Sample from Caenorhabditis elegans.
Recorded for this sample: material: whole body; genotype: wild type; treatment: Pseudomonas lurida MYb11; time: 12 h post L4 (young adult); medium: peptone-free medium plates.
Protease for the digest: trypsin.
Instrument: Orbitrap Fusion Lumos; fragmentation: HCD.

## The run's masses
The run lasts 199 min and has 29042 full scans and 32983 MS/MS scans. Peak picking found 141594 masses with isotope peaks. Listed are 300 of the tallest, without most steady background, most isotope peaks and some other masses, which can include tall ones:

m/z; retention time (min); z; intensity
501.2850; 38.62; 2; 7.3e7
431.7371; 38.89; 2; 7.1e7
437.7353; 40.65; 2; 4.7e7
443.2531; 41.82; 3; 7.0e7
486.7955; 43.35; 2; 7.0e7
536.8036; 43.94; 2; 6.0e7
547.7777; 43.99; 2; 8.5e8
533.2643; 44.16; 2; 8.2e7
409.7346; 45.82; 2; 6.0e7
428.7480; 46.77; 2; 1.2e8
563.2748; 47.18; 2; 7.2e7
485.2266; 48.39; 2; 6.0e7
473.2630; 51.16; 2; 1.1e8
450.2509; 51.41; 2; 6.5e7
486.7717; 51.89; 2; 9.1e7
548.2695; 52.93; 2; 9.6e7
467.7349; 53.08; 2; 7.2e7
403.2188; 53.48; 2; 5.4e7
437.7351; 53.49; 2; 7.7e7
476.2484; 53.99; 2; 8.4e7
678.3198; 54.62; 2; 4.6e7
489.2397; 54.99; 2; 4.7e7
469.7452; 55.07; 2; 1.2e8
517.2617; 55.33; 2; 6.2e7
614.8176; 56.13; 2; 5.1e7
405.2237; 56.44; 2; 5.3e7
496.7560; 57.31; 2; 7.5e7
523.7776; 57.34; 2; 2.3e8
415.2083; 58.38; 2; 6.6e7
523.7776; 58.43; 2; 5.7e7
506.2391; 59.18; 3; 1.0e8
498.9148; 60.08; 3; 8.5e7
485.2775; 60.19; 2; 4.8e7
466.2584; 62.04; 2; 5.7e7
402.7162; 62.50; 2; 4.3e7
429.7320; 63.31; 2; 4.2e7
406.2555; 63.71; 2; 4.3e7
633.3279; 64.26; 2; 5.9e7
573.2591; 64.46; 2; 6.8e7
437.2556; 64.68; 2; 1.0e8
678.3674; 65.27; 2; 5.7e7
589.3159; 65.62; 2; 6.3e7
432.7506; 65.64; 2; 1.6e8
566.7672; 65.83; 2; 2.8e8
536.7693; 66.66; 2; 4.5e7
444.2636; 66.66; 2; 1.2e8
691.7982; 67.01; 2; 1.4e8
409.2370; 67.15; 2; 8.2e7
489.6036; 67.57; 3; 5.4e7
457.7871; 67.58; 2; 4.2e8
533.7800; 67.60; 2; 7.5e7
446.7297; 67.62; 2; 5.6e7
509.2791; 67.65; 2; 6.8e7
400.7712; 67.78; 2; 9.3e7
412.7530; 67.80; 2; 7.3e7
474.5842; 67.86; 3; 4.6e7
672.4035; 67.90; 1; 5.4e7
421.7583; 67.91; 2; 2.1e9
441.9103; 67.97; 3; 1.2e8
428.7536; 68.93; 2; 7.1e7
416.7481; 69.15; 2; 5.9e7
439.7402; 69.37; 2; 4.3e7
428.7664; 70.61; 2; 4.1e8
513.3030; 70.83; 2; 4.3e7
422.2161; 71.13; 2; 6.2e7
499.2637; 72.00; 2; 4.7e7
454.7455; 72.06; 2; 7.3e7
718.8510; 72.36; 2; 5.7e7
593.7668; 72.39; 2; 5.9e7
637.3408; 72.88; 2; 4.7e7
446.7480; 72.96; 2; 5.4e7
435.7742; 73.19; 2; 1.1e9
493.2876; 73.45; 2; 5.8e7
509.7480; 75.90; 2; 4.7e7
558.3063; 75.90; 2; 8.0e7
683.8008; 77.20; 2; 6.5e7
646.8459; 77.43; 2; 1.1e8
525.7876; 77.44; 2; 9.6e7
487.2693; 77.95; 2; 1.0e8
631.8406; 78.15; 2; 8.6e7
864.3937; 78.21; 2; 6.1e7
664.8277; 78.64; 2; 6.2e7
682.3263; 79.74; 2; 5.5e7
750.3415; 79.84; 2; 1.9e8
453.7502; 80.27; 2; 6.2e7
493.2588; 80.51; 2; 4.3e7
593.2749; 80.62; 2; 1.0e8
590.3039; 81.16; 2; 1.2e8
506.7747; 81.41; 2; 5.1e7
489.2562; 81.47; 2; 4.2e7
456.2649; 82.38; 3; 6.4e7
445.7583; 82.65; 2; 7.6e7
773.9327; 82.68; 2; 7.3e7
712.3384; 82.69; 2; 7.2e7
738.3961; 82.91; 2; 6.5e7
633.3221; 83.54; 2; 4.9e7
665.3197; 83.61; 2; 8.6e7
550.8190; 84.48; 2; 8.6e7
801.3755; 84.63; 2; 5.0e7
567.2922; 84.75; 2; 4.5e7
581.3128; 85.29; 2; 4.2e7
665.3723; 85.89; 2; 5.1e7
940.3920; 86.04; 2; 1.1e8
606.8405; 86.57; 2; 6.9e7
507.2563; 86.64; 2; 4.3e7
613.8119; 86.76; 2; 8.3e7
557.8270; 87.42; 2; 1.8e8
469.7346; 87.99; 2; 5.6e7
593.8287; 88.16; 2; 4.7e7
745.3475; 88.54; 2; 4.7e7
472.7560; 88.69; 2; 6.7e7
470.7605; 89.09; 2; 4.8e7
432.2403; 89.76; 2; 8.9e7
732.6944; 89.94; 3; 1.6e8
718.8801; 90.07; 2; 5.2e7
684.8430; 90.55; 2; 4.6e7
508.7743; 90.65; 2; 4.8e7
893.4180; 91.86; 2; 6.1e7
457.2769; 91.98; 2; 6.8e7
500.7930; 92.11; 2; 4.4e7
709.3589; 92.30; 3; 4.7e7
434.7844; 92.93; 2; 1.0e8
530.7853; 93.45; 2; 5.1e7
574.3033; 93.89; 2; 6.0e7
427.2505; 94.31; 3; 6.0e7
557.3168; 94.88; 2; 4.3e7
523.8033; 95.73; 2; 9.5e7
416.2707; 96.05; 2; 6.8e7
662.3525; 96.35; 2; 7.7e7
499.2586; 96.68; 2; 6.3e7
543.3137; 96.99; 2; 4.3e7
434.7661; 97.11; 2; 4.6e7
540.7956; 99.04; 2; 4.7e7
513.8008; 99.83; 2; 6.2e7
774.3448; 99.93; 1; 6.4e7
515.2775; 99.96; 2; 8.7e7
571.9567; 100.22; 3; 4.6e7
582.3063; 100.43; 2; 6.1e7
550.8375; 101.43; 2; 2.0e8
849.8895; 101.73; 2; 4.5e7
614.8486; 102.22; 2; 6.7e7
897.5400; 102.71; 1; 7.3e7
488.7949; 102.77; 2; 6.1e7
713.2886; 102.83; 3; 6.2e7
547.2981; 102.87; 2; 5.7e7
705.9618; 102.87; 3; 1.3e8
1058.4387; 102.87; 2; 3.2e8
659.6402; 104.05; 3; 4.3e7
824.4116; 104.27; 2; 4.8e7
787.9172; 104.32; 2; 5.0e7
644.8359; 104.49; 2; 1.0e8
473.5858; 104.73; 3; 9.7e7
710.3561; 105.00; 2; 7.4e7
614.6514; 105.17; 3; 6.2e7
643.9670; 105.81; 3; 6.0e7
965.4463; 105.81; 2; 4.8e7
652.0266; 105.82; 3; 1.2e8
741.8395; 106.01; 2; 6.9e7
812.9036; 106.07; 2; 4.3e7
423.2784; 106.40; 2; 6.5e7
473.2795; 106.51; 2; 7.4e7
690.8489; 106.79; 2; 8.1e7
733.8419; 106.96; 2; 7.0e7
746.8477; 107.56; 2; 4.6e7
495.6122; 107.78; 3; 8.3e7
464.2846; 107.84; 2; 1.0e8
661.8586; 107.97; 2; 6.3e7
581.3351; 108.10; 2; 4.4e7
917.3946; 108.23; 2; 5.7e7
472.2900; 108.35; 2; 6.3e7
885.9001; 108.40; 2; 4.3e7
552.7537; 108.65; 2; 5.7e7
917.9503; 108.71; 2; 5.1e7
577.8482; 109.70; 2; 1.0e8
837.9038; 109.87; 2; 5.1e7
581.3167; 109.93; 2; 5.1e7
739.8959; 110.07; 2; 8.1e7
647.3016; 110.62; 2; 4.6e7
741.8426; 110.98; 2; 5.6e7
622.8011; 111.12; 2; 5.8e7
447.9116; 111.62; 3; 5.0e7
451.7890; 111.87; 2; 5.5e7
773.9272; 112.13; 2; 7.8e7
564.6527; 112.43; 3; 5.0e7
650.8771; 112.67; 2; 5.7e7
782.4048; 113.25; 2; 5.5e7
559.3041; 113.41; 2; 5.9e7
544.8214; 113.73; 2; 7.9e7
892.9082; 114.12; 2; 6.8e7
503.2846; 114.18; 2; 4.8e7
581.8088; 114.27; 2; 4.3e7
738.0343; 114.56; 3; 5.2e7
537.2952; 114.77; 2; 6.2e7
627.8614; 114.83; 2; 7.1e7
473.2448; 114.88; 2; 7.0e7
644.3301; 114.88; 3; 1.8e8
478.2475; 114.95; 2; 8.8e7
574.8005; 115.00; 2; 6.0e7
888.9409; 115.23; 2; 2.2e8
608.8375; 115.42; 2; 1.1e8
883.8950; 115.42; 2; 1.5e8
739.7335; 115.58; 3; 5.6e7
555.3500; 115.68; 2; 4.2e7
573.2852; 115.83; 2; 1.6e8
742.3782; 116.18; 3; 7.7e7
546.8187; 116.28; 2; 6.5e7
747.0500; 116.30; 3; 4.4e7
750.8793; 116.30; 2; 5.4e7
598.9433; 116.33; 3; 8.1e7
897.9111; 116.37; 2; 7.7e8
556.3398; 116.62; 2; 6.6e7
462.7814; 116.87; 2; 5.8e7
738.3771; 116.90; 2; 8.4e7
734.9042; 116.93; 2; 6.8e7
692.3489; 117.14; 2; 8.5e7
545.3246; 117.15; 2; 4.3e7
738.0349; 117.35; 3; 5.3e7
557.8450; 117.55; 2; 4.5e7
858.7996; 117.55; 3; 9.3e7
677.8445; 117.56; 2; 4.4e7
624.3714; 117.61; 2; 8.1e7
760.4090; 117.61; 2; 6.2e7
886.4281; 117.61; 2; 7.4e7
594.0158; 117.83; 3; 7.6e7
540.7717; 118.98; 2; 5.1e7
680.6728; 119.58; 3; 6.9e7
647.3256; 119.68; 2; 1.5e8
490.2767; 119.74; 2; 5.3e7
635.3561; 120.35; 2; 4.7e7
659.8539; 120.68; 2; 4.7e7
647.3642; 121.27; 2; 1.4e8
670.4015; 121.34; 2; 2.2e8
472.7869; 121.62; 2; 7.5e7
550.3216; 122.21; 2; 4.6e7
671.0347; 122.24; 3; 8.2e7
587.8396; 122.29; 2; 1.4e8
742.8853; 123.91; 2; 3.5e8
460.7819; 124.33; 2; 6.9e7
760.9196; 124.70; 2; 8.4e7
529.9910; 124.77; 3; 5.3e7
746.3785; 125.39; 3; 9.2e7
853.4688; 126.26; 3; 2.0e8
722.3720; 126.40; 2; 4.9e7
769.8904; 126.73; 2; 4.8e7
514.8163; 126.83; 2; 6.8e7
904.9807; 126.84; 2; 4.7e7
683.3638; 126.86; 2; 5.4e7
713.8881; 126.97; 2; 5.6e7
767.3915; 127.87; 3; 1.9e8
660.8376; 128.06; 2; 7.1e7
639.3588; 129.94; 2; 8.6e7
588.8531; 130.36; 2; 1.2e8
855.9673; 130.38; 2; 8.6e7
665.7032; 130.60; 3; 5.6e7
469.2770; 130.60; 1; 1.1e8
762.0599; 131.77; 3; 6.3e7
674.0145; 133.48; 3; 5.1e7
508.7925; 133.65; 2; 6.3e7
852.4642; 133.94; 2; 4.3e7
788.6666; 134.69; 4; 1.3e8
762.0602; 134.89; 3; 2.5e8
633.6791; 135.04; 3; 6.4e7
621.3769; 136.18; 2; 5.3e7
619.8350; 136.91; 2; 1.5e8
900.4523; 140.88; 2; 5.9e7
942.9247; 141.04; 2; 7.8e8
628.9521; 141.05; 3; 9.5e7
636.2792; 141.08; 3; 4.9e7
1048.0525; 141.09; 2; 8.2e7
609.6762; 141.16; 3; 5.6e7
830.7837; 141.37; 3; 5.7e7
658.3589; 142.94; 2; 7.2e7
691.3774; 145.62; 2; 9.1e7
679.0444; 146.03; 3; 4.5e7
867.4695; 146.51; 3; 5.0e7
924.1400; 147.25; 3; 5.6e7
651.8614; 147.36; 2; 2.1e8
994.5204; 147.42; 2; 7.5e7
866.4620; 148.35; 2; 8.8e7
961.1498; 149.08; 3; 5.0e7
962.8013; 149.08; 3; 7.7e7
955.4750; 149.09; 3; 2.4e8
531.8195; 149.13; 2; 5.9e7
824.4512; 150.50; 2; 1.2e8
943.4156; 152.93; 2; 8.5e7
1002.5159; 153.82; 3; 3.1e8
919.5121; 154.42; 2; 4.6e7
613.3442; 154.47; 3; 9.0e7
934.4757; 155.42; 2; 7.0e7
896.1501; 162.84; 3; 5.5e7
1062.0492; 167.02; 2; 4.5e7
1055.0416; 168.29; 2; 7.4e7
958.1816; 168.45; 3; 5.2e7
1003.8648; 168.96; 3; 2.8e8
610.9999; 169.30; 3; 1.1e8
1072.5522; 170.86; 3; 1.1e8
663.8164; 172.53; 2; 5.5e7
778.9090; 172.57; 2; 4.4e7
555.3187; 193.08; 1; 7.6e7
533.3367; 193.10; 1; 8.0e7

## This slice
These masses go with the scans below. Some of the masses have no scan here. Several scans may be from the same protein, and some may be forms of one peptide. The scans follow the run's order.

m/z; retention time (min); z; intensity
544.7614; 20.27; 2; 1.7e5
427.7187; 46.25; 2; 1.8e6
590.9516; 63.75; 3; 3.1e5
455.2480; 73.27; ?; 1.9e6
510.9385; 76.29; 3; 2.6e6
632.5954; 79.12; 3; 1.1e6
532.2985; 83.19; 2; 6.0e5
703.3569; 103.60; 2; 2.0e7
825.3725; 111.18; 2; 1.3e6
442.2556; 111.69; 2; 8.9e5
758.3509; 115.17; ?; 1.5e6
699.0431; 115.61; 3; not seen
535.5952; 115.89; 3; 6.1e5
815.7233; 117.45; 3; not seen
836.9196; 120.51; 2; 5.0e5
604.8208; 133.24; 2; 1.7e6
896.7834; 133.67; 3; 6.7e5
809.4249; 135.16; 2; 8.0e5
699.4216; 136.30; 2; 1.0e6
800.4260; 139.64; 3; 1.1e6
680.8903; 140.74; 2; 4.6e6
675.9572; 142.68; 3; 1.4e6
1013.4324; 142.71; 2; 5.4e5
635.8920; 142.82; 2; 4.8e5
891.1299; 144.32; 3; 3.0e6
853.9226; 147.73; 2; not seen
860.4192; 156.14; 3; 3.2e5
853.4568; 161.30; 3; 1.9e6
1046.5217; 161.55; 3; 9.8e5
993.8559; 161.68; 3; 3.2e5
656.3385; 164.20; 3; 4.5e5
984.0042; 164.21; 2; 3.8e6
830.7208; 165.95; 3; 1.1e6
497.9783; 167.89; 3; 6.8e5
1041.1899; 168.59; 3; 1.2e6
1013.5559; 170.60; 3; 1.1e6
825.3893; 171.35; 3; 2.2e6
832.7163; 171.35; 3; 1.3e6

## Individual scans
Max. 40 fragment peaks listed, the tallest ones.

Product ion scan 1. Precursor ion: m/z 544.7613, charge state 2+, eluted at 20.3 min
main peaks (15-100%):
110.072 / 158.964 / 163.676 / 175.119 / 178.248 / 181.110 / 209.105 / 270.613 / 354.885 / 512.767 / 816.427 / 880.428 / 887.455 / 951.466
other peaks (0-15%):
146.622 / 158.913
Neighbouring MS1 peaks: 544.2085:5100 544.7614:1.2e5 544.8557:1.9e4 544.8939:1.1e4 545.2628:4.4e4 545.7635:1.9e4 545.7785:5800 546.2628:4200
Annotated peaks:
m/z 110.072: imm H
m/z 175.119: y1
m/z 181.110: a2
m/z 209.105: b2
m/z 816.427: y7-CH4SO
m/z 880.428: y7
m/z 887.455: y8-CH4SO
m/z 951.466: y8
Candidate peptides:
1. HAETM[Oxidation]SQIR: 90%
Source protein: Glycine--tRNA ligase (gars-1, Q10039)

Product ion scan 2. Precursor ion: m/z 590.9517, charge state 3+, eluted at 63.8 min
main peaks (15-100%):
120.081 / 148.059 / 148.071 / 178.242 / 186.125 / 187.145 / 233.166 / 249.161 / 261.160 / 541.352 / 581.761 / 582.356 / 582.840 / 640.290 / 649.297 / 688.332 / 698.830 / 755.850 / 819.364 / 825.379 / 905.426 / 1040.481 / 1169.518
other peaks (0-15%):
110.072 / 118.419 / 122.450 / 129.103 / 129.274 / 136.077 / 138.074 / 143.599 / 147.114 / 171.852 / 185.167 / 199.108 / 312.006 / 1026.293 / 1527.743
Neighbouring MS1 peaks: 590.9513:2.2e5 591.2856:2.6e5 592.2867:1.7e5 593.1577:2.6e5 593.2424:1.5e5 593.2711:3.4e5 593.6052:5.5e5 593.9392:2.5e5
Annotated peaks:
m/z 110.072: imm H
m/z 120.081: imm F
m/z 233.166: a2
m/z 261.160: b2
m/z 640.290: y11-H2O 2+
m/z 649.297: y11 2+
m/z 688.332: y6
m/z 698.830: y12 2+
m/z 755.850: y13 2+
m/z 825.379: y7
m/z 1040.481: y9
m/z 1169.518: y10
Candidate peptides:
1. FLNVQESQHPEEGTR: 99%
Source protein: NCAM (Neural cell adhesion molecule) homolog (ncam-1, Q8MQ86)

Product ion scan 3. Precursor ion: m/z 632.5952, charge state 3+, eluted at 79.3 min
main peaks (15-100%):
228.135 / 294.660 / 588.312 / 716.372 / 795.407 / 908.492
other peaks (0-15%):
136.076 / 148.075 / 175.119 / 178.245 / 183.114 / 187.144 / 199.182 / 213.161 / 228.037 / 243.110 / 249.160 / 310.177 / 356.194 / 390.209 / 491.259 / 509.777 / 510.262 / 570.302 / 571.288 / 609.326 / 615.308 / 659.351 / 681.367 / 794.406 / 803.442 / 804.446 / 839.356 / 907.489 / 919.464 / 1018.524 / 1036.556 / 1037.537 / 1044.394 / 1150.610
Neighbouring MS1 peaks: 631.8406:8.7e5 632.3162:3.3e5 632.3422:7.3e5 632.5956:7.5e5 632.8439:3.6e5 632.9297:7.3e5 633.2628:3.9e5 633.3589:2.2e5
Annotated peaks: no assignments
Candidate peptides: unassigned

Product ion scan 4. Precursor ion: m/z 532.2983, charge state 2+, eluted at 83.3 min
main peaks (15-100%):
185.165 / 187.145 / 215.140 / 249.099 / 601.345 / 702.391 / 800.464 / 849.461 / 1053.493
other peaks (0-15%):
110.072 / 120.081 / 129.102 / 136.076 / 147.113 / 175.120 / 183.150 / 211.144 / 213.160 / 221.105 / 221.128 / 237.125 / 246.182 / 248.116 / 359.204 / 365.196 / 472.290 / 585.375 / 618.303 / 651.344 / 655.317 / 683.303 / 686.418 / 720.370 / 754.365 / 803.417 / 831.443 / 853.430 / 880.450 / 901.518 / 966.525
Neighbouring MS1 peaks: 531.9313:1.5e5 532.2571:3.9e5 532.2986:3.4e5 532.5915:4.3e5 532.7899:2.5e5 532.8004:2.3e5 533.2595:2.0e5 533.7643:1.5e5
Annotated peaks:
m/z 120.081: imm F
m/z 175.120: y1
m/z 187.145: a2
m/z 215.140: b2
m/z 601.345: y6
m/z 702.391: y7
m/z 831.443: y8-H2O
m/z 849.461: y8
Candidate peptides:
1. TIFTGQAGIR: 90%
Source protein: WD_REPEATS_REGION domain-containing protein (npp-23, Q17872)

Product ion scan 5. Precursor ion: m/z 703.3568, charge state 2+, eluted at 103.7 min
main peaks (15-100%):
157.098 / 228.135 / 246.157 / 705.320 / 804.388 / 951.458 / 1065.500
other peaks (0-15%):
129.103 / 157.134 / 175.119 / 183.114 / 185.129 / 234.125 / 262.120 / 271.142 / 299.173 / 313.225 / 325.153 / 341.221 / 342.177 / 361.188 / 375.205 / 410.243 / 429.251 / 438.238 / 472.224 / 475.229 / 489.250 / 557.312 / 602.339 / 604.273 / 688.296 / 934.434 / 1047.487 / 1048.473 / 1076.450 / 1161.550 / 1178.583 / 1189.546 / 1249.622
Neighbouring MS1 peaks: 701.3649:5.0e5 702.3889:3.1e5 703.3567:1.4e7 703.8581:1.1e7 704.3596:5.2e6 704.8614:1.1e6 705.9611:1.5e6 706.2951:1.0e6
Annotated peaks:
m/z 129.103: a2
m/z 157.098: b2
m/z 157.134: internal AI-CO
m/z 175.119: y1
m/z 185.129: internal AI
m/z 228.135: b3
m/z 234.125: internal NF-CO
m/z 246.157: y2
m/z 262.120: internal NF
m/z 299.173: internal AIN
m/z 313.225: a4
m/z 341.221: b4
m/z 361.188: y3
m/z 375.205: internal INF
m/z 438.238: b5-NH3
m/z 475.229: y4
m/z 602.339: b6
m/z 604.273: y5
m/z 688.296: y6-NH3
m/z 705.320: y6
m/z 804.388: y7
m/z 934.434: y8-NH3
m/z 951.458: y8
m/z 1047.487: y9-H2O
m/z 1048.473: y9-NH3
m/z 1065.500: y9
m/z 1161.550: y10-NH3
m/z 1178.583: y10
m/z 1249.622: y11
Candidate peptides:
1. GVAINFVTENDAR: 99%
Source protein: Eukaryotic initiation factor 4A (inf-1, P27639)

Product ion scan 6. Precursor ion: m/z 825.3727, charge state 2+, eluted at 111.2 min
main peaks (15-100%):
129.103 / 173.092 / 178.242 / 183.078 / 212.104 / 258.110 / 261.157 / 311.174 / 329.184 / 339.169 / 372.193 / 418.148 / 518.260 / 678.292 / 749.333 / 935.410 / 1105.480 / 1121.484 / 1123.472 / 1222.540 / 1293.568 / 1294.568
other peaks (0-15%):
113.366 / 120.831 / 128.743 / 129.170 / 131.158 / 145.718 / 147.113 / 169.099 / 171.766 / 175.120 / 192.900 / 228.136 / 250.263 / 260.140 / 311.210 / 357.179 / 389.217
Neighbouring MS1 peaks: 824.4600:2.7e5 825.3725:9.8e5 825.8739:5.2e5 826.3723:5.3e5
Annotated peaks:
m/z 129.103: y1-H2O
m/z 147.113: y1
m/z 173.092: a2
m/z 183.078: b2-H2O
m/z 228.136: internal AGV
m/z 258.110: b3
m/z 261.157: y2
m/z 329.184: a4
m/z 339.169: b4-H2O
m/z 357.179: b4
m/z 372.193: y3-NH3
m/z 389.217: y3
m/z 518.260: y4
m/z 678.292: y5
m/z 749.333: y6
m/z 935.410: y7
m/z 1121.484: y8
m/z 1222.540: y9
m/z 1293.568: y10
Candidate peptides:
1. EAGVATWWAC[Carbamidomethyl]EQNK: 99%
Source protein: DUF19 domain-containing protein (nspg-9, O17954)

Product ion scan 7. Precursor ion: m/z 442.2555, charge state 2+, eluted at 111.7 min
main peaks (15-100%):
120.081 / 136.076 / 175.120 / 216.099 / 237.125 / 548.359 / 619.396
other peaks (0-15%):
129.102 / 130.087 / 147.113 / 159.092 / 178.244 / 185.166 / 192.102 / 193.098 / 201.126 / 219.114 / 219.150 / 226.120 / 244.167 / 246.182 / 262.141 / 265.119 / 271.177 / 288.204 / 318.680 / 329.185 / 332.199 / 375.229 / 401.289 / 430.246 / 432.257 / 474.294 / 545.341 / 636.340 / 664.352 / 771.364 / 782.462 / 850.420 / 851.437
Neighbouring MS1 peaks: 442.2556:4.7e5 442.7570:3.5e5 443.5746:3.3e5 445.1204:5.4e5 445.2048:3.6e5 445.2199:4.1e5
Annotated peaks:
m/z 120.081: imm F
m/z 136.076: imm Y
m/z 175.120: y1
m/z 219.114: internal AF
m/z 237.125: a2
m/z 265.119: b2
m/z 271.177: y2-NH3
m/z 288.204: y2
m/z 332.199: internal AFL
m/z 401.289: y3
m/z 548.359: y4
m/z 619.396: y5
m/z 782.462: y6
Candidate peptides:
1. TYAFLLR: 99%
Source protein: Spliceosome associated factor 3, U4/U6 recycling protein (sart-3, Q17430)

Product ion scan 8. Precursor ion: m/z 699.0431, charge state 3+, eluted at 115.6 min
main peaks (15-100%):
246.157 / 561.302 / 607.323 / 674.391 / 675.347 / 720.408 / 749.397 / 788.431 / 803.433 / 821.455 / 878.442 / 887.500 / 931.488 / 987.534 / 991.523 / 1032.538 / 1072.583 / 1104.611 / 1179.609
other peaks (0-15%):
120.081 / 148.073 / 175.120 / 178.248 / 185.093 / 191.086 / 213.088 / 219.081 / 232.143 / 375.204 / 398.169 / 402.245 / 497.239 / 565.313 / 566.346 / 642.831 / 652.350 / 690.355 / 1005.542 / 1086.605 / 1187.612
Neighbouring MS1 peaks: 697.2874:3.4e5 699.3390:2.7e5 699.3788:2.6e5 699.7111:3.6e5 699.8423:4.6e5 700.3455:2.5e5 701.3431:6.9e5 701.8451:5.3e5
Annotated peaks:
m/z 175.120: y1
m/z 185.093: internal PS
m/z 232.143: y2
m/z 375.204: y7 2+
m/z 402.245: y4
m/z 565.313: y5
m/z 607.323: b5
m/z 652.350: y6
m/z 720.408: b6
m/z 749.397: y7
m/z 821.455: b7
m/z 878.442: y8
m/z 987.534: b9-H2O
m/z 991.523: y9
m/z 1005.542: b9
m/z 1072.583: y10-H2O
m/z 1086.605: b10-H2O
m/z 1104.611: b10
Candidate peptides:
1. IHVQEITPSVIEPSYGIGR: 99%
Source protein: Glycine--tRNA ligase (gars-1, Q10039)
Another precursor seems to contribute: SMFTQEISLDAR, charge 2, m/z 699.34; its peaks: b2 219.081, y2 246.157, y5 561.302, y6 674.391, y7 803.433, y8 931.488, y9 1032.538, y10 1179.609

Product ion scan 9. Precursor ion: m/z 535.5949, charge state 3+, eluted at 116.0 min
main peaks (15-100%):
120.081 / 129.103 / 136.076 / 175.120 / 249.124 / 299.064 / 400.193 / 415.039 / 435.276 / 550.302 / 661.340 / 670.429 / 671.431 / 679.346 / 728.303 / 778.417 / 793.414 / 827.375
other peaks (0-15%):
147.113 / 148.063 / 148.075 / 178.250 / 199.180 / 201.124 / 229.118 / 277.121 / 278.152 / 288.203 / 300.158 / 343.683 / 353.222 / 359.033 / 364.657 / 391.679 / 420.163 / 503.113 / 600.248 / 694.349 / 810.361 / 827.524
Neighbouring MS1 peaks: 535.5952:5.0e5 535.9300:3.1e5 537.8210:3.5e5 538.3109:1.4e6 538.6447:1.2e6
Annotated peaks:
m/z 120.081: imm F
m/z 175.120: y1
m/z 201.124: internal VE-CO
m/z 229.118: internal VE
m/z 288.203: y2
m/z 364.657: b6 2+
m/z 435.276: y3
m/z 550.302: y4
m/z 600.248: b5
m/z 661.340: y5-H2O
m/z 679.346: y5
m/z 728.303: b6
m/z 778.417: y6
m/z 827.375: b7
Candidate peptides:
1. FGEHEQVVEDFLR: 99%
Source protein: NUP160 middle TPR domain-containing protein (npp-6, Q8T8M4)

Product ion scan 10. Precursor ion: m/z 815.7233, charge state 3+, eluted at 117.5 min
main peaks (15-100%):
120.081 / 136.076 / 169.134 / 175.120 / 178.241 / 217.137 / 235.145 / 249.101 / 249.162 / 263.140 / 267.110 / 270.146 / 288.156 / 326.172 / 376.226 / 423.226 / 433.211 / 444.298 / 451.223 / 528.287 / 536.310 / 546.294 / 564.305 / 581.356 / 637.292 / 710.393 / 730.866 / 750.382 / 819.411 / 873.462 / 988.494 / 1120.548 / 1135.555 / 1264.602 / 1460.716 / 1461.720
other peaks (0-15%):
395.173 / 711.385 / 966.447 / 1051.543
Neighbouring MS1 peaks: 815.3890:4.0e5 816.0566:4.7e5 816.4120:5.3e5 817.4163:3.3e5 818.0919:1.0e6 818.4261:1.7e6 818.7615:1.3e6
Annotated peaks: no assignments
Candidate peptides: unidentified

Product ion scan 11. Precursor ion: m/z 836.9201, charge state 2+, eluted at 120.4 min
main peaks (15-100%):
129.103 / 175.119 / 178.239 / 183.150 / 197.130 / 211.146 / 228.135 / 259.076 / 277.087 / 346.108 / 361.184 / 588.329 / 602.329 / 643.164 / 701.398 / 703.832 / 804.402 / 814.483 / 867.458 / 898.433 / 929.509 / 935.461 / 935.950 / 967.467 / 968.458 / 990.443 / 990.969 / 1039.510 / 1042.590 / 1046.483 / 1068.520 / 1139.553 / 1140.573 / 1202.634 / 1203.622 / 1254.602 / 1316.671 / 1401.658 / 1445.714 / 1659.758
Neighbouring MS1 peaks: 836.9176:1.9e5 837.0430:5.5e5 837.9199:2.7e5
Annotated peaks:
m/z 175.119: y1
m/z 228.135: b2
m/z 361.184: y3
m/z 602.329: y6
m/z 701.398: y7
m/z 814.483: y8
m/z 929.509: y9
m/z 1042.590: y10
m/z 1202.634: y11
m/z 1316.671: y12
m/z 1445.714: y13
Candidate peptides:
1. VQENC[Carbamidomethyl]IDLVGAIADR: 99%
Source protein: Splicing factor 3B subunit 1 domain-containing protein (sftb-1, G5EEQ8)

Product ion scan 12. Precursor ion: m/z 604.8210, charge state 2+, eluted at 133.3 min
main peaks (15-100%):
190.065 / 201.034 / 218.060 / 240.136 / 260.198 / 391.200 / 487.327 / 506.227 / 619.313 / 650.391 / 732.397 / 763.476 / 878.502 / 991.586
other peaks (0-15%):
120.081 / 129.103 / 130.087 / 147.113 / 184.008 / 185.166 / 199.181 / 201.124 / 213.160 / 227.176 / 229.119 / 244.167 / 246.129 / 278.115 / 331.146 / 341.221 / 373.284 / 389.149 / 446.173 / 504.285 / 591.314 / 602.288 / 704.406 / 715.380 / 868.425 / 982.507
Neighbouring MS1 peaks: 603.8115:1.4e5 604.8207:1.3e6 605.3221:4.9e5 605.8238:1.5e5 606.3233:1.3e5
Annotated peaks:
m/z 129.103: y1-H2O
m/z 130.087: y1-NH3
m/z 147.113: y1
m/z 190.065: a2
m/z 199.181: internal LI-CO
m/z 201.124: internal LD-CO
m/z 218.060: b2
m/z 227.176: internal LI
m/z 229.119: internal LD
m/z 260.198: y2
m/z 278.115: internal YN
m/z 331.146: b3
m/z 341.221: internal NLI
m/z 373.284: y3
m/z 389.149: internal C[Carbamidomethyl]LD
m/z 391.200: internal IYN
m/z 446.173: b4
m/z 487.327: y4
m/z 504.285: internal IYNL
m/z 506.227: internal DIYN
m/z 650.391: y5
m/z 763.476: y6
m/z 878.502: y7
m/z 991.586: y8
Candidate peptides:
1. GC[Carbamidomethyl]LDIYNLIK: 99%
Source protein: DUF19 domain-containing protein (nspg-9, O17954)

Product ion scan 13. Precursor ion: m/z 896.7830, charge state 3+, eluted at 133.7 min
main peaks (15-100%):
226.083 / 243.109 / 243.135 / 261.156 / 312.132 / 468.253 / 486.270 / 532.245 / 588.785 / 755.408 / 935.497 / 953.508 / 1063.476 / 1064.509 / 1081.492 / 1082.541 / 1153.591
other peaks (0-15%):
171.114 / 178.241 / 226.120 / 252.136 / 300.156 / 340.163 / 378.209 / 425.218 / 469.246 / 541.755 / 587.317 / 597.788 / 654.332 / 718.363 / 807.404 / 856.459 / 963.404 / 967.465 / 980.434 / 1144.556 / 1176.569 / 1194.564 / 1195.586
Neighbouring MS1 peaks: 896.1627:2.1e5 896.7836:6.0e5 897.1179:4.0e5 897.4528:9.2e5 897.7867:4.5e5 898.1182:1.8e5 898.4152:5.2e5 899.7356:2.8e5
Annotated peaks:
m/z 171.114: internal VA
m/z 226.083: b2-NH3
m/z 226.120: internal PQ
m/z 243.109: b2
m/z 243.135: internal LE
m/z 261.156: y2
m/z 300.156: internal EVA
m/z 312.132: b3-H2O
m/z 340.163: internal PQN
m/z 378.209: y7 2+
m/z 425.218: b4-H2O
m/z 468.253: y9-H2O 2+
m/z 469.246: y4-NH3
m/z 486.270: y4
m/z 587.317: y5
m/z 755.408: y7
m/z 856.459: y8
m/z 935.497: y9-H2O
m/z 953.508: y9
m/z 963.404: b9-NH3
m/z 980.434: b9
m/z 1063.476: b10-H2O
m/z 1081.492: b10
m/z 1082.541: y10
m/z 1153.591: y11
m/z 1176.569: b11-H2O
m/z 1194.564: b11
Candidate peptides:
1. NQSITSGYETILEVAEPTPATPQNK: 99%
Source protein: NADH dehydrogenase [ubiquinone] iron-sulfur protein 3, mitochondrial (nuo-2, Q86NC2)

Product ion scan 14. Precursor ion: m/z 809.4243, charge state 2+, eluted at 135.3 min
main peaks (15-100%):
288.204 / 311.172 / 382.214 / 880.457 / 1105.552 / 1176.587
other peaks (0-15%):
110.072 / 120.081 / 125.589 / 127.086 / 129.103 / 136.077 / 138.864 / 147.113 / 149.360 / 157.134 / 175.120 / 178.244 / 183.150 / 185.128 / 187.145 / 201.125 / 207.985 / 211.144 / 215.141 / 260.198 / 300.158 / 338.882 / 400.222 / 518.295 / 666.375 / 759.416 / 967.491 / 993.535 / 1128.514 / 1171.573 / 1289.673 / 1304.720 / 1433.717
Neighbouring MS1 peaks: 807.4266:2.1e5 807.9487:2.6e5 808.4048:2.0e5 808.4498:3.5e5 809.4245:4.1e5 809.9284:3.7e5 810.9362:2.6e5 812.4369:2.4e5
Annotated peaks:
m/z 120.081: imm F
m/z 157.134: internal AI-CO
m/z 175.120: y1
m/z 183.150: internal PI-CO
m/z 185.128: internal AI
m/z 201.125: internal IS
m/z 211.144: internal PI
m/z 288.204: y2
m/z 311.172: b4-H2O
m/z 1105.552: y9
m/z 1176.587: y10
m/z 1289.673: y11
Candidate peptides:
1. GAISLAPIQFC[Carbamidomethyl]GDLR: 90%
Source protein: NUP160 middle TPR domain-containing protein (npp-6, Q8T8M4)

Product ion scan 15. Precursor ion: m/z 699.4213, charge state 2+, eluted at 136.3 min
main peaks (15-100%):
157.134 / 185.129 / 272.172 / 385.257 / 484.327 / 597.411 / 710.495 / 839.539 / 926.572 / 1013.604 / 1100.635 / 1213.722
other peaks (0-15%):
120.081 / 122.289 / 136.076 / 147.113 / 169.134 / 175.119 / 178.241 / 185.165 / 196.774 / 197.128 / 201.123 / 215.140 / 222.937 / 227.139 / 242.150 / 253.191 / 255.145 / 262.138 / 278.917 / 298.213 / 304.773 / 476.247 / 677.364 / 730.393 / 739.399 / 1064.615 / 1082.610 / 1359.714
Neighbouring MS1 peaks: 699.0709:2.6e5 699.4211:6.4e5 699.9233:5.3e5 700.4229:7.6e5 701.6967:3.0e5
Annotated peaks:
m/z 157.134: a2
m/z 175.119: y1
m/z 185.129: b2
m/z 201.123: internal LS
m/z 255.145: y2-NH3
m/z 272.172: y2
m/z 298.213: b3
m/z 385.257: y3
m/z 484.327: y4
m/z 597.411: y5
m/z 710.495: y6
m/z 839.539: y7
m/z 926.572: y8
m/z 1100.635: y10
m/z 1213.722: y11
Candidate peptides:
1. ALLSSSEILVLPR: 99%
Source protein: NUP160 middle TPR domain-containing protein (npp-6, Q8T8M4)

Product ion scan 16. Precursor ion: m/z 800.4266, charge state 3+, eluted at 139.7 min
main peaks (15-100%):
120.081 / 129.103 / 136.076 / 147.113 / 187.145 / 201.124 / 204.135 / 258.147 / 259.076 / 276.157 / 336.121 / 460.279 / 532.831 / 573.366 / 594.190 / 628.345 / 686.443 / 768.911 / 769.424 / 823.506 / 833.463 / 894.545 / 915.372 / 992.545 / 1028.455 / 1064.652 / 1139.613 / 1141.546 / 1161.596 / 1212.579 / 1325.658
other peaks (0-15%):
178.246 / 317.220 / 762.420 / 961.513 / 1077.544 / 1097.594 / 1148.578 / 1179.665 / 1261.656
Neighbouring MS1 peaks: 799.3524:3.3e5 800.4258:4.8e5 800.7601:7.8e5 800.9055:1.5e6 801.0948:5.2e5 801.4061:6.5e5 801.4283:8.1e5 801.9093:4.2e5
Annotated peaks:
m/z 120.081: imm F
m/z 129.103: y1-H2O
m/z 147.113: y1
m/z 204.135: y2
m/z 317.220: y3
m/z 762.420: y7
m/z 833.463: y8
m/z 961.513: y9
m/z 992.545: b9
m/z 1097.594: y11-CH4SO
m/z 1139.613: b10
m/z 1161.596: y11
Candidate peptides:
1. KLPEPVDVNFVEAQANM[Oxidation]ALLGK: 90%
Source protein: Glycine--tRNA ligase (gars-1, Q10039)

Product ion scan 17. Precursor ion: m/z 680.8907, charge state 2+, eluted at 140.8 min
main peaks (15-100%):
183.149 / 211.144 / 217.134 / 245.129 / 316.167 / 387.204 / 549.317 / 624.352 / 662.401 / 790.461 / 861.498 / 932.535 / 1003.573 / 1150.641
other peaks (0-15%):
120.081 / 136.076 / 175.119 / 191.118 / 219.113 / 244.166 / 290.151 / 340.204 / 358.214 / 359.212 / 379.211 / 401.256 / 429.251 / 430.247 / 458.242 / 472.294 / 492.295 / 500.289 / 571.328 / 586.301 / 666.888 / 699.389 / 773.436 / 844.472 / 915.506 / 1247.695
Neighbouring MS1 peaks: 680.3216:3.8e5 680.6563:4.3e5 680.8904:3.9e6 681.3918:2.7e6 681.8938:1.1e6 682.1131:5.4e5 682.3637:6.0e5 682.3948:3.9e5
Annotated peaks:
m/z 120.081: imm F
m/z 175.119: y1
m/z 183.149: a2
m/z 191.118: internal FA-CO
m/z 211.144: b2
m/z 217.134: internal PF-CO
m/z 219.113: internal FA
m/z 245.129: internal PF
m/z 290.151: internal FAA
m/z 316.167: internal PFA
m/z 340.204: b3-H2O
m/z 358.214: b3
m/z 379.211: y3
m/z 387.204: internal PFAA
m/z 401.256: a4
m/z 429.251: b4
m/z 458.242: internal PFAAA
m/z 472.294: a5
m/z 492.295: y4
m/z 500.289: b5
m/z 549.317: y5
m/z 571.328: b6
m/z 586.301: internal PFAAAQ
m/z 624.352: y12 2+
m/z 662.401: y6
m/z 699.389: b7
m/z 773.436: y7-NH3
m/z 790.461: y7
m/z 844.472: y8-NH3
m/z 861.498: y8
m/z 915.506: y9-NH3
m/z 932.535: y9
m/z 1003.573: y10
m/z 1150.641: y11
m/z 1247.695: y12
Candidate peptides:
1. LPFAAAQIGLGFR: 99%
Source protein: Glycine--tRNA ligase (gars-1, Q10039)

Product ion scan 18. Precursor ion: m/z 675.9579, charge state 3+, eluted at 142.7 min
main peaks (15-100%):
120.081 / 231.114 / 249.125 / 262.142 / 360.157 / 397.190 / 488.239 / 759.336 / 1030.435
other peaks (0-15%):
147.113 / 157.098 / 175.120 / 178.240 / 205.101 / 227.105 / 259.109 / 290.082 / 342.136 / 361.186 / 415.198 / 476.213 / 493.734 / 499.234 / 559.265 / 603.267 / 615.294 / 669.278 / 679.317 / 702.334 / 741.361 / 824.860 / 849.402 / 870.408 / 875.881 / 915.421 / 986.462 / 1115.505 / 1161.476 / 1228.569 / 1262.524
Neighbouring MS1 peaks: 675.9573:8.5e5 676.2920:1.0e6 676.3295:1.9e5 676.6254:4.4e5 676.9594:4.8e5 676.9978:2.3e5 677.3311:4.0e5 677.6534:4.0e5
Annotated peaks:
m/z 120.081: imm F
m/z 147.113: y1
m/z 227.105: internal PE
m/z 249.125: a2
m/z 259.109: b2-H2O
m/z 262.142: y2
m/z 290.082: internal C[Carbamidomethyl]E
m/z 360.157: b3-H2O
m/z 488.239: y4
m/z 493.734: y8 2+
m/z 499.234: internal HFVD
m/z 603.267: y5
m/z 679.317: y11 2+
m/z 702.334: y6
m/z 759.336: y12 2+
m/z 824.860: y13 2+
m/z 849.402: y7
m/z 986.462: y8
m/z 1115.505: y9
Candidate peptides:
1. EFTMC[Carbamidomethyl]EIEHFVDPEDK: 99%
Source protein: Glycine--tRNA ligase (gars-1, Q10039)

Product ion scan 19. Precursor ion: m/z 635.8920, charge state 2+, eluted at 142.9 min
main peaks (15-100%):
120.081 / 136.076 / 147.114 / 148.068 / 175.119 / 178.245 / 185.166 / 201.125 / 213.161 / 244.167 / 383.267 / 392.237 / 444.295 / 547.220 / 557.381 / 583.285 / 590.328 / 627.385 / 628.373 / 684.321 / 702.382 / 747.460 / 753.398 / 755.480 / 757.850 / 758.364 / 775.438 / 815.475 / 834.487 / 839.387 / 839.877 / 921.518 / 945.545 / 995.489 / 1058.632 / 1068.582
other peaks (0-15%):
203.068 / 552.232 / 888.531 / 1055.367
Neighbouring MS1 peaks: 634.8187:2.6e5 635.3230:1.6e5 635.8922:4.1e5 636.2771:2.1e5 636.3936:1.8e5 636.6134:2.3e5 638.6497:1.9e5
Annotated peaks:
m/z 120.081: imm F
m/z 147.114: y1
m/z 185.166: a2
m/z 213.161: b2
m/z 244.167: y2
m/z 383.267: b4
m/z 627.385: prec-NH3 2+
m/z 628.373: y6
m/z 775.438: y7
m/z 888.531: y8
m/z 945.545: y9
m/z 1058.632: y10
Candidate peptides:
1. IVIGLFGEVVPK: 99%
Source protein: Peptidyl-prolyl cis-trans isomerase 6 (cyn-6, P52014)

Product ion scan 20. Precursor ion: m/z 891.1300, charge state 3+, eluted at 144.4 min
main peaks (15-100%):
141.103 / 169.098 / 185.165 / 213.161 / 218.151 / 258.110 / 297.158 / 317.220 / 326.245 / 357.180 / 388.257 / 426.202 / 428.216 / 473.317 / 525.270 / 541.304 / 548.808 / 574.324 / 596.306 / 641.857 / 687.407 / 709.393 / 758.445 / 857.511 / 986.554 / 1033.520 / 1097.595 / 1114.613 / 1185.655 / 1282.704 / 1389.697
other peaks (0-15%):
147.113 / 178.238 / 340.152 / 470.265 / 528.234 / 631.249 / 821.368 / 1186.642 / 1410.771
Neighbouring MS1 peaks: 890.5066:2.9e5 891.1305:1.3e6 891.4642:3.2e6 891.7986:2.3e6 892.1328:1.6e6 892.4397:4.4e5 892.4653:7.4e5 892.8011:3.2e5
Annotated peaks:
m/z 141.103: internal AP-CO
m/z 147.113: y1
m/z 169.098: internal AP
m/z 185.165: a2
m/z 213.161: b2
m/z 218.151: y2
m/z 258.110: internal QE
m/z 297.158: internal PAQ
m/z 317.220: y3
m/z 326.245: b3
m/z 357.180: internal QLD
m/z 388.257: y4
m/z 426.202: internal PAQE
m/z 428.216: internal AQEV
m/z 473.317: b4
m/z 525.270: internal PAQEV
m/z 548.808: y11-H2O 2+
m/z 574.324: y6
m/z 596.306: internal PAQEVA
m/z 641.857: y13 2+
m/z 687.407: y7
m/z 758.445: y8
m/z 857.511: y9
m/z 986.554: y10
m/z 1033.520: b9
m/z 1097.595: y11-NH3
m/z 1114.613: y11
m/z 1185.655: y12
m/z 1282.704: y13
m/z 1389.697: b13
m/z 1410.771: y15
Candidate peptides:
1. LVLFSAC[Carbamidomethyl]NQLDGAPAQEVAIGEAVAK: 99%
Source protein: Glycine--tRNA ligase (gars-1, Q10039)

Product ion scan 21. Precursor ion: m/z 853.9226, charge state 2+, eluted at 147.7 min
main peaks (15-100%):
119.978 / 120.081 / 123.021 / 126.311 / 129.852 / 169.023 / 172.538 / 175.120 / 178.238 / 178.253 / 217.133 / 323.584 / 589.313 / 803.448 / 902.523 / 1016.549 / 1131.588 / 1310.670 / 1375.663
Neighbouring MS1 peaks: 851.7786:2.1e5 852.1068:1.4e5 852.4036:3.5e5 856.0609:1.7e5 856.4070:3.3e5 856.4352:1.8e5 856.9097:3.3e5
Annotated peaks:
m/z 120.081: imm F
m/z 175.120: y1
m/z 589.313: y4
m/z 803.448: y6
m/z 902.523: y7
m/z 1131.588: y9
m/z 1375.663: y11
Candidate peptides:
1. ALFDENDVTIWVER: 90%
Source protein: Spliceosome associated factor 3, U4/U6 recycling protein (sart-3, Q17430)

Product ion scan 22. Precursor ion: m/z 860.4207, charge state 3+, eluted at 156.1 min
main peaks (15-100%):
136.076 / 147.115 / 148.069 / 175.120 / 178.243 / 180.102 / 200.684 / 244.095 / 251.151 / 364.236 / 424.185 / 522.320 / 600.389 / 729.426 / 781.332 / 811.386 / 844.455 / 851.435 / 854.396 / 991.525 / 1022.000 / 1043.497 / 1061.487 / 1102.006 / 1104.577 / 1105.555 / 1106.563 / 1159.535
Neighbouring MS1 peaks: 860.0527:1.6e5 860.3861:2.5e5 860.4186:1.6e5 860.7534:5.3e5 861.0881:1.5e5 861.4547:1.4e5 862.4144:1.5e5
Annotated peaks:
m/z 136.076: imm Y
m/z 175.120: y1
m/z 251.151: b2
m/z 364.236: b3
m/z 600.389: y6
m/z 729.426: y7
m/z 811.386: b8
m/z 844.455: y8
m/z 991.525: y9
m/z 1061.487: b10
Candidate peptides:
1. IHLTGSSDYSPMAEVFDEGAALLR: 90%
Source protein: Spliceosome associated factor 3, U4/U6 recycling protein (sart-3, Q17430)

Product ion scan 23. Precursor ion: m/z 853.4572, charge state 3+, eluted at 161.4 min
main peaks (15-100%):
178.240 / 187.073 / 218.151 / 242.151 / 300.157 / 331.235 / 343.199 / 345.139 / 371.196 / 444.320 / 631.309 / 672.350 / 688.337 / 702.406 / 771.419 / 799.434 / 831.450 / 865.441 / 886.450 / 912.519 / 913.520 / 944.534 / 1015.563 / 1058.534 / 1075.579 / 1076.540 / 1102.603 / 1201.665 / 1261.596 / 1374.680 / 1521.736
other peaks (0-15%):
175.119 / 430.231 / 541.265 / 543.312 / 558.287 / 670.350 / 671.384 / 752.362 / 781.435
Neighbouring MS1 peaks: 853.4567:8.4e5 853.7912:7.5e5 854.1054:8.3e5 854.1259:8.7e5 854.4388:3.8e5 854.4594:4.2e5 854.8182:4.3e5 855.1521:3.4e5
Annotated peaks:
m/z 218.151: y2
m/z 242.151: b2
m/z 331.235: y3
m/z 343.199: b3
m/z 345.139: internal SEQ
m/z 430.231: b4
m/z 444.320: y4
m/z 543.312: b5
m/z 702.406: y6
m/z 799.434: b7
m/z 831.450: y7
m/z 912.519: b8
m/z 944.534: y8
m/z 1015.563: y9
m/z 1102.603: y10
m/z 1201.665: y11
Candidate peptides:
1. IQTSLQQLTSEQVSALEEELLAK: 99%
Source protein: Glycine--tRNA ligase (gars-1, Q10039)

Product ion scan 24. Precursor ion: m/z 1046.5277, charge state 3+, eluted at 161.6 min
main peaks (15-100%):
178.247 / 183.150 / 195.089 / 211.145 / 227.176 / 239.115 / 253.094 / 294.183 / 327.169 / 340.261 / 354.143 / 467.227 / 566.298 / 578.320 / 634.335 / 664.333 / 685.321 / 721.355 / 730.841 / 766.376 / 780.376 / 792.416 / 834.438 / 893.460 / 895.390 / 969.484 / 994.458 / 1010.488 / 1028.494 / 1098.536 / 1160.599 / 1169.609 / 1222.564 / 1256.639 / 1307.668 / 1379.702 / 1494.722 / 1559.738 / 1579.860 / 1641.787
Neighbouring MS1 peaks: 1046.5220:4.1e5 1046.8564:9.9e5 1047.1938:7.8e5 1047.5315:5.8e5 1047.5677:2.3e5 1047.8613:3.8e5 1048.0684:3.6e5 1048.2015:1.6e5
Annotated peaks:
m/z 294.183: y2
m/z 327.169: internal PTQ
m/z 664.333: y6
m/z 685.321: b7
m/z 721.355: y7
m/z 834.438: y8
m/z 1010.488: b10-H2O
m/z 1028.494: b10
m/z 1160.599: y11
m/z 1307.668: y12
Candidate peptides:
1. SPITGNDLTEPIAFNLM[Oxidation]FPTQIGPTGDFK: 85%
2. something else: 15%
Source protein: Glycine--tRNA ligase (gars-1, Q10039)

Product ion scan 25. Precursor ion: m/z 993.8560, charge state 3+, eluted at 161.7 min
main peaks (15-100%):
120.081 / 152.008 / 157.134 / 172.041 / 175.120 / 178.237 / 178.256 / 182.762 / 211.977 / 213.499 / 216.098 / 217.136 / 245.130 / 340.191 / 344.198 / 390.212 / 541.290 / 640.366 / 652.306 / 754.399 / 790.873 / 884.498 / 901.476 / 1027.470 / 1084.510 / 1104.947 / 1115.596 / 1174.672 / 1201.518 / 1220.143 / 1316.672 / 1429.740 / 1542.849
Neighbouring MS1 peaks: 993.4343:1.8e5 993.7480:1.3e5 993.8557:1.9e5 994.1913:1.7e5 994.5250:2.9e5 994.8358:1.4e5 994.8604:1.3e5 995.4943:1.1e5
Annotated peaks:
m/z 120.081: imm F
m/z 157.134: a2
m/z 175.120: y1
m/z 216.098: internal NT
m/z 340.191: internal PIE
m/z 390.212: y3
m/z 640.366: y5
m/z 754.399: y6
m/z 901.476: y7
m/z 1115.596: y9
m/z 1220.143: y21 2+
m/z 1316.672: y11
m/z 1429.740: y12
m/z 1542.849: y13
Candidate peptides:
1. AIENLPIENESVQLISNTLFNHLTNR: 90%
Source protein: NUP160 middle TPR domain-containing protein (npp-6, Q8T8M4)

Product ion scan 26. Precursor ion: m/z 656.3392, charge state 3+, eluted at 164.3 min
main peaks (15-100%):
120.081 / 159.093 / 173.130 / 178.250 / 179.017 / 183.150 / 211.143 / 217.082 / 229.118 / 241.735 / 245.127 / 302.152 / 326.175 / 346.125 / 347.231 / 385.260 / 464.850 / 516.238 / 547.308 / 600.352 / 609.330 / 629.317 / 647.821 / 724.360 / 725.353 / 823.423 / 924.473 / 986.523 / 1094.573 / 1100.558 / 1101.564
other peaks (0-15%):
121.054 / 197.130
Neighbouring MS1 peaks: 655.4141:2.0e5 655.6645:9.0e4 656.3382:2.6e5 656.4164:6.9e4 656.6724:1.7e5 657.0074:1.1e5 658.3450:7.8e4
Annotated peaks:
m/z 120.081: imm F
m/z 183.150: internal IP-CO
m/z 211.143: internal IP
m/z 217.082: b2
m/z 245.127: internal PF
m/z 302.152: internal PFG
m/z 346.125: b3
m/z 347.231: y3
m/z 516.238: b5
m/z 609.330: y5
m/z 629.317: b6
m/z 724.360: y6
m/z 823.423: y7
m/z 924.473: y8
m/z 1094.573: y10
Candidate peptides:
1. TDEIGIPFGITVDFDSLK: 99%
Source protein: Glycine--tRNA ligase (gars-1, Q10039)

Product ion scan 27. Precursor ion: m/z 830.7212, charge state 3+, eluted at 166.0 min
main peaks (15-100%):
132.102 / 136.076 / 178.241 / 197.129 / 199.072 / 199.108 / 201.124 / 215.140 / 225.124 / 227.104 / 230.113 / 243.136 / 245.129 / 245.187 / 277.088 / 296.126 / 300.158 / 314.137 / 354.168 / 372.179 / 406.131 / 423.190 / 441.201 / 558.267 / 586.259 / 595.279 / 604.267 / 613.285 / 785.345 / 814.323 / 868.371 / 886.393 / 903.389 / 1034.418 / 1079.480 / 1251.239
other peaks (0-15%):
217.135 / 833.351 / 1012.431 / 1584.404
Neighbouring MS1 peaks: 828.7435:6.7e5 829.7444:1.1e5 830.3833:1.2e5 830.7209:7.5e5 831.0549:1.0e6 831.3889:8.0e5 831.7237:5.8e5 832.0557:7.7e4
Annotated peaks:
m/z 132.102: y1
m/z 136.076: imm Y
m/z 215.140: a2
m/z 225.124: b2-H2O
m/z 243.136: b2
m/z 245.187: y2
m/z 296.126: internal PES-H2O
m/z 300.158: internal IAD
m/z 314.137: internal PES
m/z 354.168: b3-H2O
m/z 372.179: b3
m/z 406.131: internal EEM[Oxidation]
m/z 441.201: b4-H2O
m/z 604.267: b5-H2O
m/z 613.285: internal PESIAD
m/z 785.345: b6
m/z 868.371: b7-H2O
m/z 886.393: b7
Candidate peptides:
1. EIESYYTTQIEEM[Oxidation]PESIADLI: 90%
Source protein: Eukaryotic initiation factor 4A (inf-1, P27639)

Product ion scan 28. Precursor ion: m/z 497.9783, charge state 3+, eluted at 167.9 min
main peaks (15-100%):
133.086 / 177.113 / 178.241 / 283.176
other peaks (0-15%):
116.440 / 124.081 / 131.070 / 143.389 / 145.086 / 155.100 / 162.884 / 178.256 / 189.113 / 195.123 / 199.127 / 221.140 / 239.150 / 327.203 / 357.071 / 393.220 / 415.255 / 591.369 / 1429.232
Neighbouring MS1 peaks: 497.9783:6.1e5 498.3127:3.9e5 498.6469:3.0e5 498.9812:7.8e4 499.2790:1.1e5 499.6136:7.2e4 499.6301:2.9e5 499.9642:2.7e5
Annotated peaks: no assignments
Candidate peptides: no reliable match

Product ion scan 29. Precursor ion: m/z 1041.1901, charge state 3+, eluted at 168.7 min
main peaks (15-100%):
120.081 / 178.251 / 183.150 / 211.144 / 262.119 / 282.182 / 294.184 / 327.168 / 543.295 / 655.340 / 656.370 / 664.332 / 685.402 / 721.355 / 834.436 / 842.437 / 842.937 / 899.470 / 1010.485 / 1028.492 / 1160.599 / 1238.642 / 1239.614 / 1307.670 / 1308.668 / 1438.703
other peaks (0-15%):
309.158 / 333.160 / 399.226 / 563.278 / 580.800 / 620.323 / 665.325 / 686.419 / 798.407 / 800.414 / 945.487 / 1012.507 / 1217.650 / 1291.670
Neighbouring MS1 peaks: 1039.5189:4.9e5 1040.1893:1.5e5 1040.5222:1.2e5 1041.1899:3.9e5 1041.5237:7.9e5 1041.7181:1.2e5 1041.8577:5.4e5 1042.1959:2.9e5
Against scan 24, this peptide measures about 16.01 Da lighter. The peaks in common include that scan's b10, y2, y6, y7, y8, y11 and y12.
Annotated peaks:
m/z 120.081: imm F
m/z 183.150: internal PI-CO
m/z 211.144: internal PI
m/z 262.119: internal FN
m/z 282.182: internal PIA
m/z 294.184: y2
m/z 309.158: internal PTQ-H2O
m/z 327.168: internal PTQ
m/z 333.160: internal AFN
m/z 399.226: b4
m/z 543.295: internal PIAFN
m/z 580.800: y11 2+
m/z 664.332: y6
m/z 721.355: y7
m/z 798.407: b8
m/z 834.436: y8
m/z 1010.485: b10-H2O
m/z 1028.492: b10
m/z 1160.599: y11
m/z 1238.642: b12
m/z 1291.670: b13-H2O
m/z 1307.670: y12
m/z 1308.668: y12 isotope
m/z 1438.703: y13
Candidate peptides:
1. SPITGNDLTEPIAFNLMFPTQIGPTGDFK: 90%
Source protein: Glycine--tRNA ligase (gars-1, Q10039)

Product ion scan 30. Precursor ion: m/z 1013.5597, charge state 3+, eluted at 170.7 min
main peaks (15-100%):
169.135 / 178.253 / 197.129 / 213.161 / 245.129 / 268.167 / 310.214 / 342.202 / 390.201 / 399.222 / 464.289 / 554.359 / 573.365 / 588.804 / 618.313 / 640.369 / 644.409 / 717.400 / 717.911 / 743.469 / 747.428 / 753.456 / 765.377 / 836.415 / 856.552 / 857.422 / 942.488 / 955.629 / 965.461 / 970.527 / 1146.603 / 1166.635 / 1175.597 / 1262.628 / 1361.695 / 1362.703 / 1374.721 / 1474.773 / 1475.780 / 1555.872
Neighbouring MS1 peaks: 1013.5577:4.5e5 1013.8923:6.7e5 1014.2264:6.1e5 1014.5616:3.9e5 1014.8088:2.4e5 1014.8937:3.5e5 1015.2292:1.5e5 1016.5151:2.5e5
Annotated peaks:
m/z 169.135: internal VP-CO
m/z 197.129: internal VP
m/z 213.161: internal VI
m/z 310.214: internal PVI
m/z 390.201: y3
m/z 618.313: y5
m/z 640.369: b13 2+
m/z 717.400: b15-H2O 2+
m/z 765.377: y6
m/z 836.415: y7
m/z 965.461: y8
m/z 970.527: b10
m/z 1166.635: b12
m/z 1175.597: y10
m/z 1262.628: y11
m/z 1361.695: y12
m/z 1362.703: y12 isotope
m/z 1474.773: y13
m/z 1475.780: y13 isotope
Candidate peptides:
1. IKEISDAGGVPVIATILVSPLEAFLDNEK: 90%
Source protein: Tyrosine--tRNA ligase (yars-1, G5ED95)

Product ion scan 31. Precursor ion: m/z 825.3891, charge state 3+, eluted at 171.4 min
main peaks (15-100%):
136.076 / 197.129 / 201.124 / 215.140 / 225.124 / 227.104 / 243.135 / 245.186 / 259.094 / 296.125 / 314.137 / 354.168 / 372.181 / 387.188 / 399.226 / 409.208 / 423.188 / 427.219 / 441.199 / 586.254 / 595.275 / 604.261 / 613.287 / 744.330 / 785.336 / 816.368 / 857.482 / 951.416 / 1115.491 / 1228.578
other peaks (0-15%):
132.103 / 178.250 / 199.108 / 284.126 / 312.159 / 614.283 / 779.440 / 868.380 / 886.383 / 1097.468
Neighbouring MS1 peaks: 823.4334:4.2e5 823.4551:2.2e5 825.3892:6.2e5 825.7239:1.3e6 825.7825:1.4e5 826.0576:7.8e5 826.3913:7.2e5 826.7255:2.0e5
Compared with scan 27, the neutral mass is about 16.00 Da lighter. Recurring here: that scan's b2, b3, b6, b7, y1 and y2.
Annotated peaks:
m/z 132.103: y1
m/z 136.076: imm Y
m/z 215.140: a2
m/z 225.124: b2-H2O
m/z 243.135: b2
m/z 245.186: y2
m/z 296.125: internal PES-H2O
m/z 314.137: internal PES
m/z 354.168: b3-H2O
m/z 372.181: b3
m/z 387.188: internal SIAD
m/z 427.219: internal PESI
m/z 441.199: b4-H2O
m/z 604.261: b5-H2O
m/z 613.287: internal PESIAD
m/z 785.336: b6
m/z 868.380: b7-H2O
m/z 886.383: b7
m/z 1097.468: b9-H2O
m/z 1115.491: b9
m/z 1228.578: b10
Candidate peptides:
1. EIESYYTTQIEEMPESIADLI: 90%
Source protein: Eukaryotic initiation factor 4A (inf-1, P27639)

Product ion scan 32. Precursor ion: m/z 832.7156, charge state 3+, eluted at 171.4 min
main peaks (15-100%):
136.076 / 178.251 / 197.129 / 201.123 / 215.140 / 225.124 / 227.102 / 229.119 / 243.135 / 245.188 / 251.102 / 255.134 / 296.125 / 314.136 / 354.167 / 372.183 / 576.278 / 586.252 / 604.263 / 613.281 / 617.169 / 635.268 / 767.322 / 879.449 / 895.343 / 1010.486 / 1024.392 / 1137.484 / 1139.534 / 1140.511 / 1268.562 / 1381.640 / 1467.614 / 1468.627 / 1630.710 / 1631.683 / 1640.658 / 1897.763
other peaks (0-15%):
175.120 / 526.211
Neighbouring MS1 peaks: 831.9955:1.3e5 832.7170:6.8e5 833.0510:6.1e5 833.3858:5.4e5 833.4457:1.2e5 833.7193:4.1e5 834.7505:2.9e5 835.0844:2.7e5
Annotated peaks:
m/z 136.076: imm Y
m/z 201.123: internal SI
m/z 215.140: a2
m/z 225.124: b2-H2O
m/z 229.119: internal DL
m/z 243.135: b2
m/z 245.188: y2
m/z 251.102: internal SY
m/z 354.167: b3-H2O
m/z 372.183: b3
m/z 604.263: b5-H2O
m/z 635.268: internal PE[Cation:Na]SIAD
m/z 767.322: b6-H2O
m/z 879.449: y8
m/z 1010.486: y9
m/z 1139.534: y10
m/z 1268.562: y11
m/z 1381.640: y12
m/z 1468.627: b12-H2O
Candidate peptides:
1. EIESYYTTQIEEMPESIADLI + a sodium ion in place of a proton (+21.982 Da) (site open): 40%
2. something else: 60%
Source protein: Eukaryotic initiation factor 4A (inf-1, P27639), if the peptide is right

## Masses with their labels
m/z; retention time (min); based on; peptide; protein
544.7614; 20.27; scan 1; HAETM[Oxidation]SQIR; gars-1
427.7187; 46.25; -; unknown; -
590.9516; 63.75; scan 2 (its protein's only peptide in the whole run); FLNVQESQHPEEGTR; ncam-1 (rests on one peptide)
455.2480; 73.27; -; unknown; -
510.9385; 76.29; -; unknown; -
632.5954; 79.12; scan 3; unknown; -
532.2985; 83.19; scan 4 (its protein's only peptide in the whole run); TIFTGQAGIR; npp-23 (rests on one peptide)
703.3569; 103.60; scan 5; GVAINFVTENDAR; inf-1
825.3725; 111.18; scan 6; EAGVATWWAC[Carbamidomethyl]EQNK; nspg-9
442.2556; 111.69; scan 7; TYAFLLR; sart-3
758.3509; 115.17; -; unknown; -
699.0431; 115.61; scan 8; IHVQEITPSVIEPSYGIGR; gars-1
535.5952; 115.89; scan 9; FGEHEQVVEDFLR; npp-6
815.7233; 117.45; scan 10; unknown; -
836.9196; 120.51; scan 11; VQENC[Carbamidomethyl]IDLVGAIADR; sftb-1
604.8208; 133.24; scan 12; GC[Carbamidomethyl]LDIYNLIK; nspg-9
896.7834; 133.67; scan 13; NQSITSGYETILEVAEPTPATPQNK; nuo-2
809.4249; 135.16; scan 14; GAISLAPIQFC[Carbamidomethyl]GDLR; npp-6
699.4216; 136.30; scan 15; ALLSSSEILVLPR; npp-6
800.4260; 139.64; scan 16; KLPEPVDVNFVEAQANM[Oxidation]ALLGK; gars-1
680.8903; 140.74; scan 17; LPFAAAQIGLGFR; gars-1
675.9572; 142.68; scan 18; EFTMC[Carbamidomethyl]EIEHFVDPEDK; gars-1
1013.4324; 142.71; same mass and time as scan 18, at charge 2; EFTMC[Carbamidomethyl]EIEHFVDPEDK; gars-1
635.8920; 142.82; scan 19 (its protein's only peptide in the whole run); IVIGLFGEVVPK; cyn-6 (rests on one peptide)
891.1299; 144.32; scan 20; LVLFSAC[Carbamidomethyl]NQLDGAPAQEVAIGEAVAK; gars-1
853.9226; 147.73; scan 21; ALFDENDVTIWVER; sart-3
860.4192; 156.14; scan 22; IHLTGSSDYSPMAEVFDEGAALLR; sart-3
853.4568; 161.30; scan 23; IQTSLQQLTSEQVSALEEELLAK; gars-1
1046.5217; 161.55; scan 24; SPITGNDLTEPIAFNLM[Oxidation]FPTQIGPTGDFK; gars-1
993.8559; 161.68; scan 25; AIENLPIENESVQLISNTLFNHLTNR; npp-6
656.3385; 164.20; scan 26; TDEIGIPFGITVDFDSLK; gars-1
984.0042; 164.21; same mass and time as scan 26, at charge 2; TDEIGIPFGITVDFDSLK; gars-1
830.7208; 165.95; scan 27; EIESYYTTQIEEM[Oxidation]PESIADLI; inf-1
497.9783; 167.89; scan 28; unknown; -
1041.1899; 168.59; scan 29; SPITGNDLTEPIAFNLMFPTQIGPTGDFK; gars-1
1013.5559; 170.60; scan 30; IKEISDAGGVPVIATILVSPLEAFLDNEK; yars-1
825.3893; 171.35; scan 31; EIESYYTTQIEEMPESIADLI; inf-1
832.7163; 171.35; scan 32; EIESYYTTQIEEMPESIADLI, carrying a sodium ion in place of a proton (+21.982 Da) at an undetermined site (only a guess); inf-1, if the peptide is right

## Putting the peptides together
- Scans 1, 8, 16, 17, 18, 20, 23, 24, 26 and 29: 9 peptides of Glycine--tRNA ligase (gars-1, Q10039). These scans cover residues 275-303, 329-341, 355-370, 383-408, 495-516, 525-547, 575-593, 671-688 and 698-706 of its 742 residues.
- Scans 5, 27 and 31: 2 peptides of Eukaryotic initiation factor 4A (inf-1, P27639). These scans cover residues 366-378 and 382-402 of its 402 residues. Scan 32 may belong here too.
- Scans 6 and 12: 2 peptides of DUF19 domain-containing protein (nspg-9, O17954). These scans cover residues 95-104 and 193-206 of its 272 residues.
- Scans 7, 21 and 22: 3 peptides of Spliceosome associated factor 3, U4/U6 recycling protein (sart-3, Q17430). These scans cover residues 99-112, 360-366 and 369-392 of its 836 residues.
- Scans 9, 14, 15 and 25: 4 peptides of NUP160 middle TPR domain-containing protein (npp-6, Q8T8M4). These scans cover residues 577-591, 861-873, 990-1015 and 1060-1072 of its 1525 residues.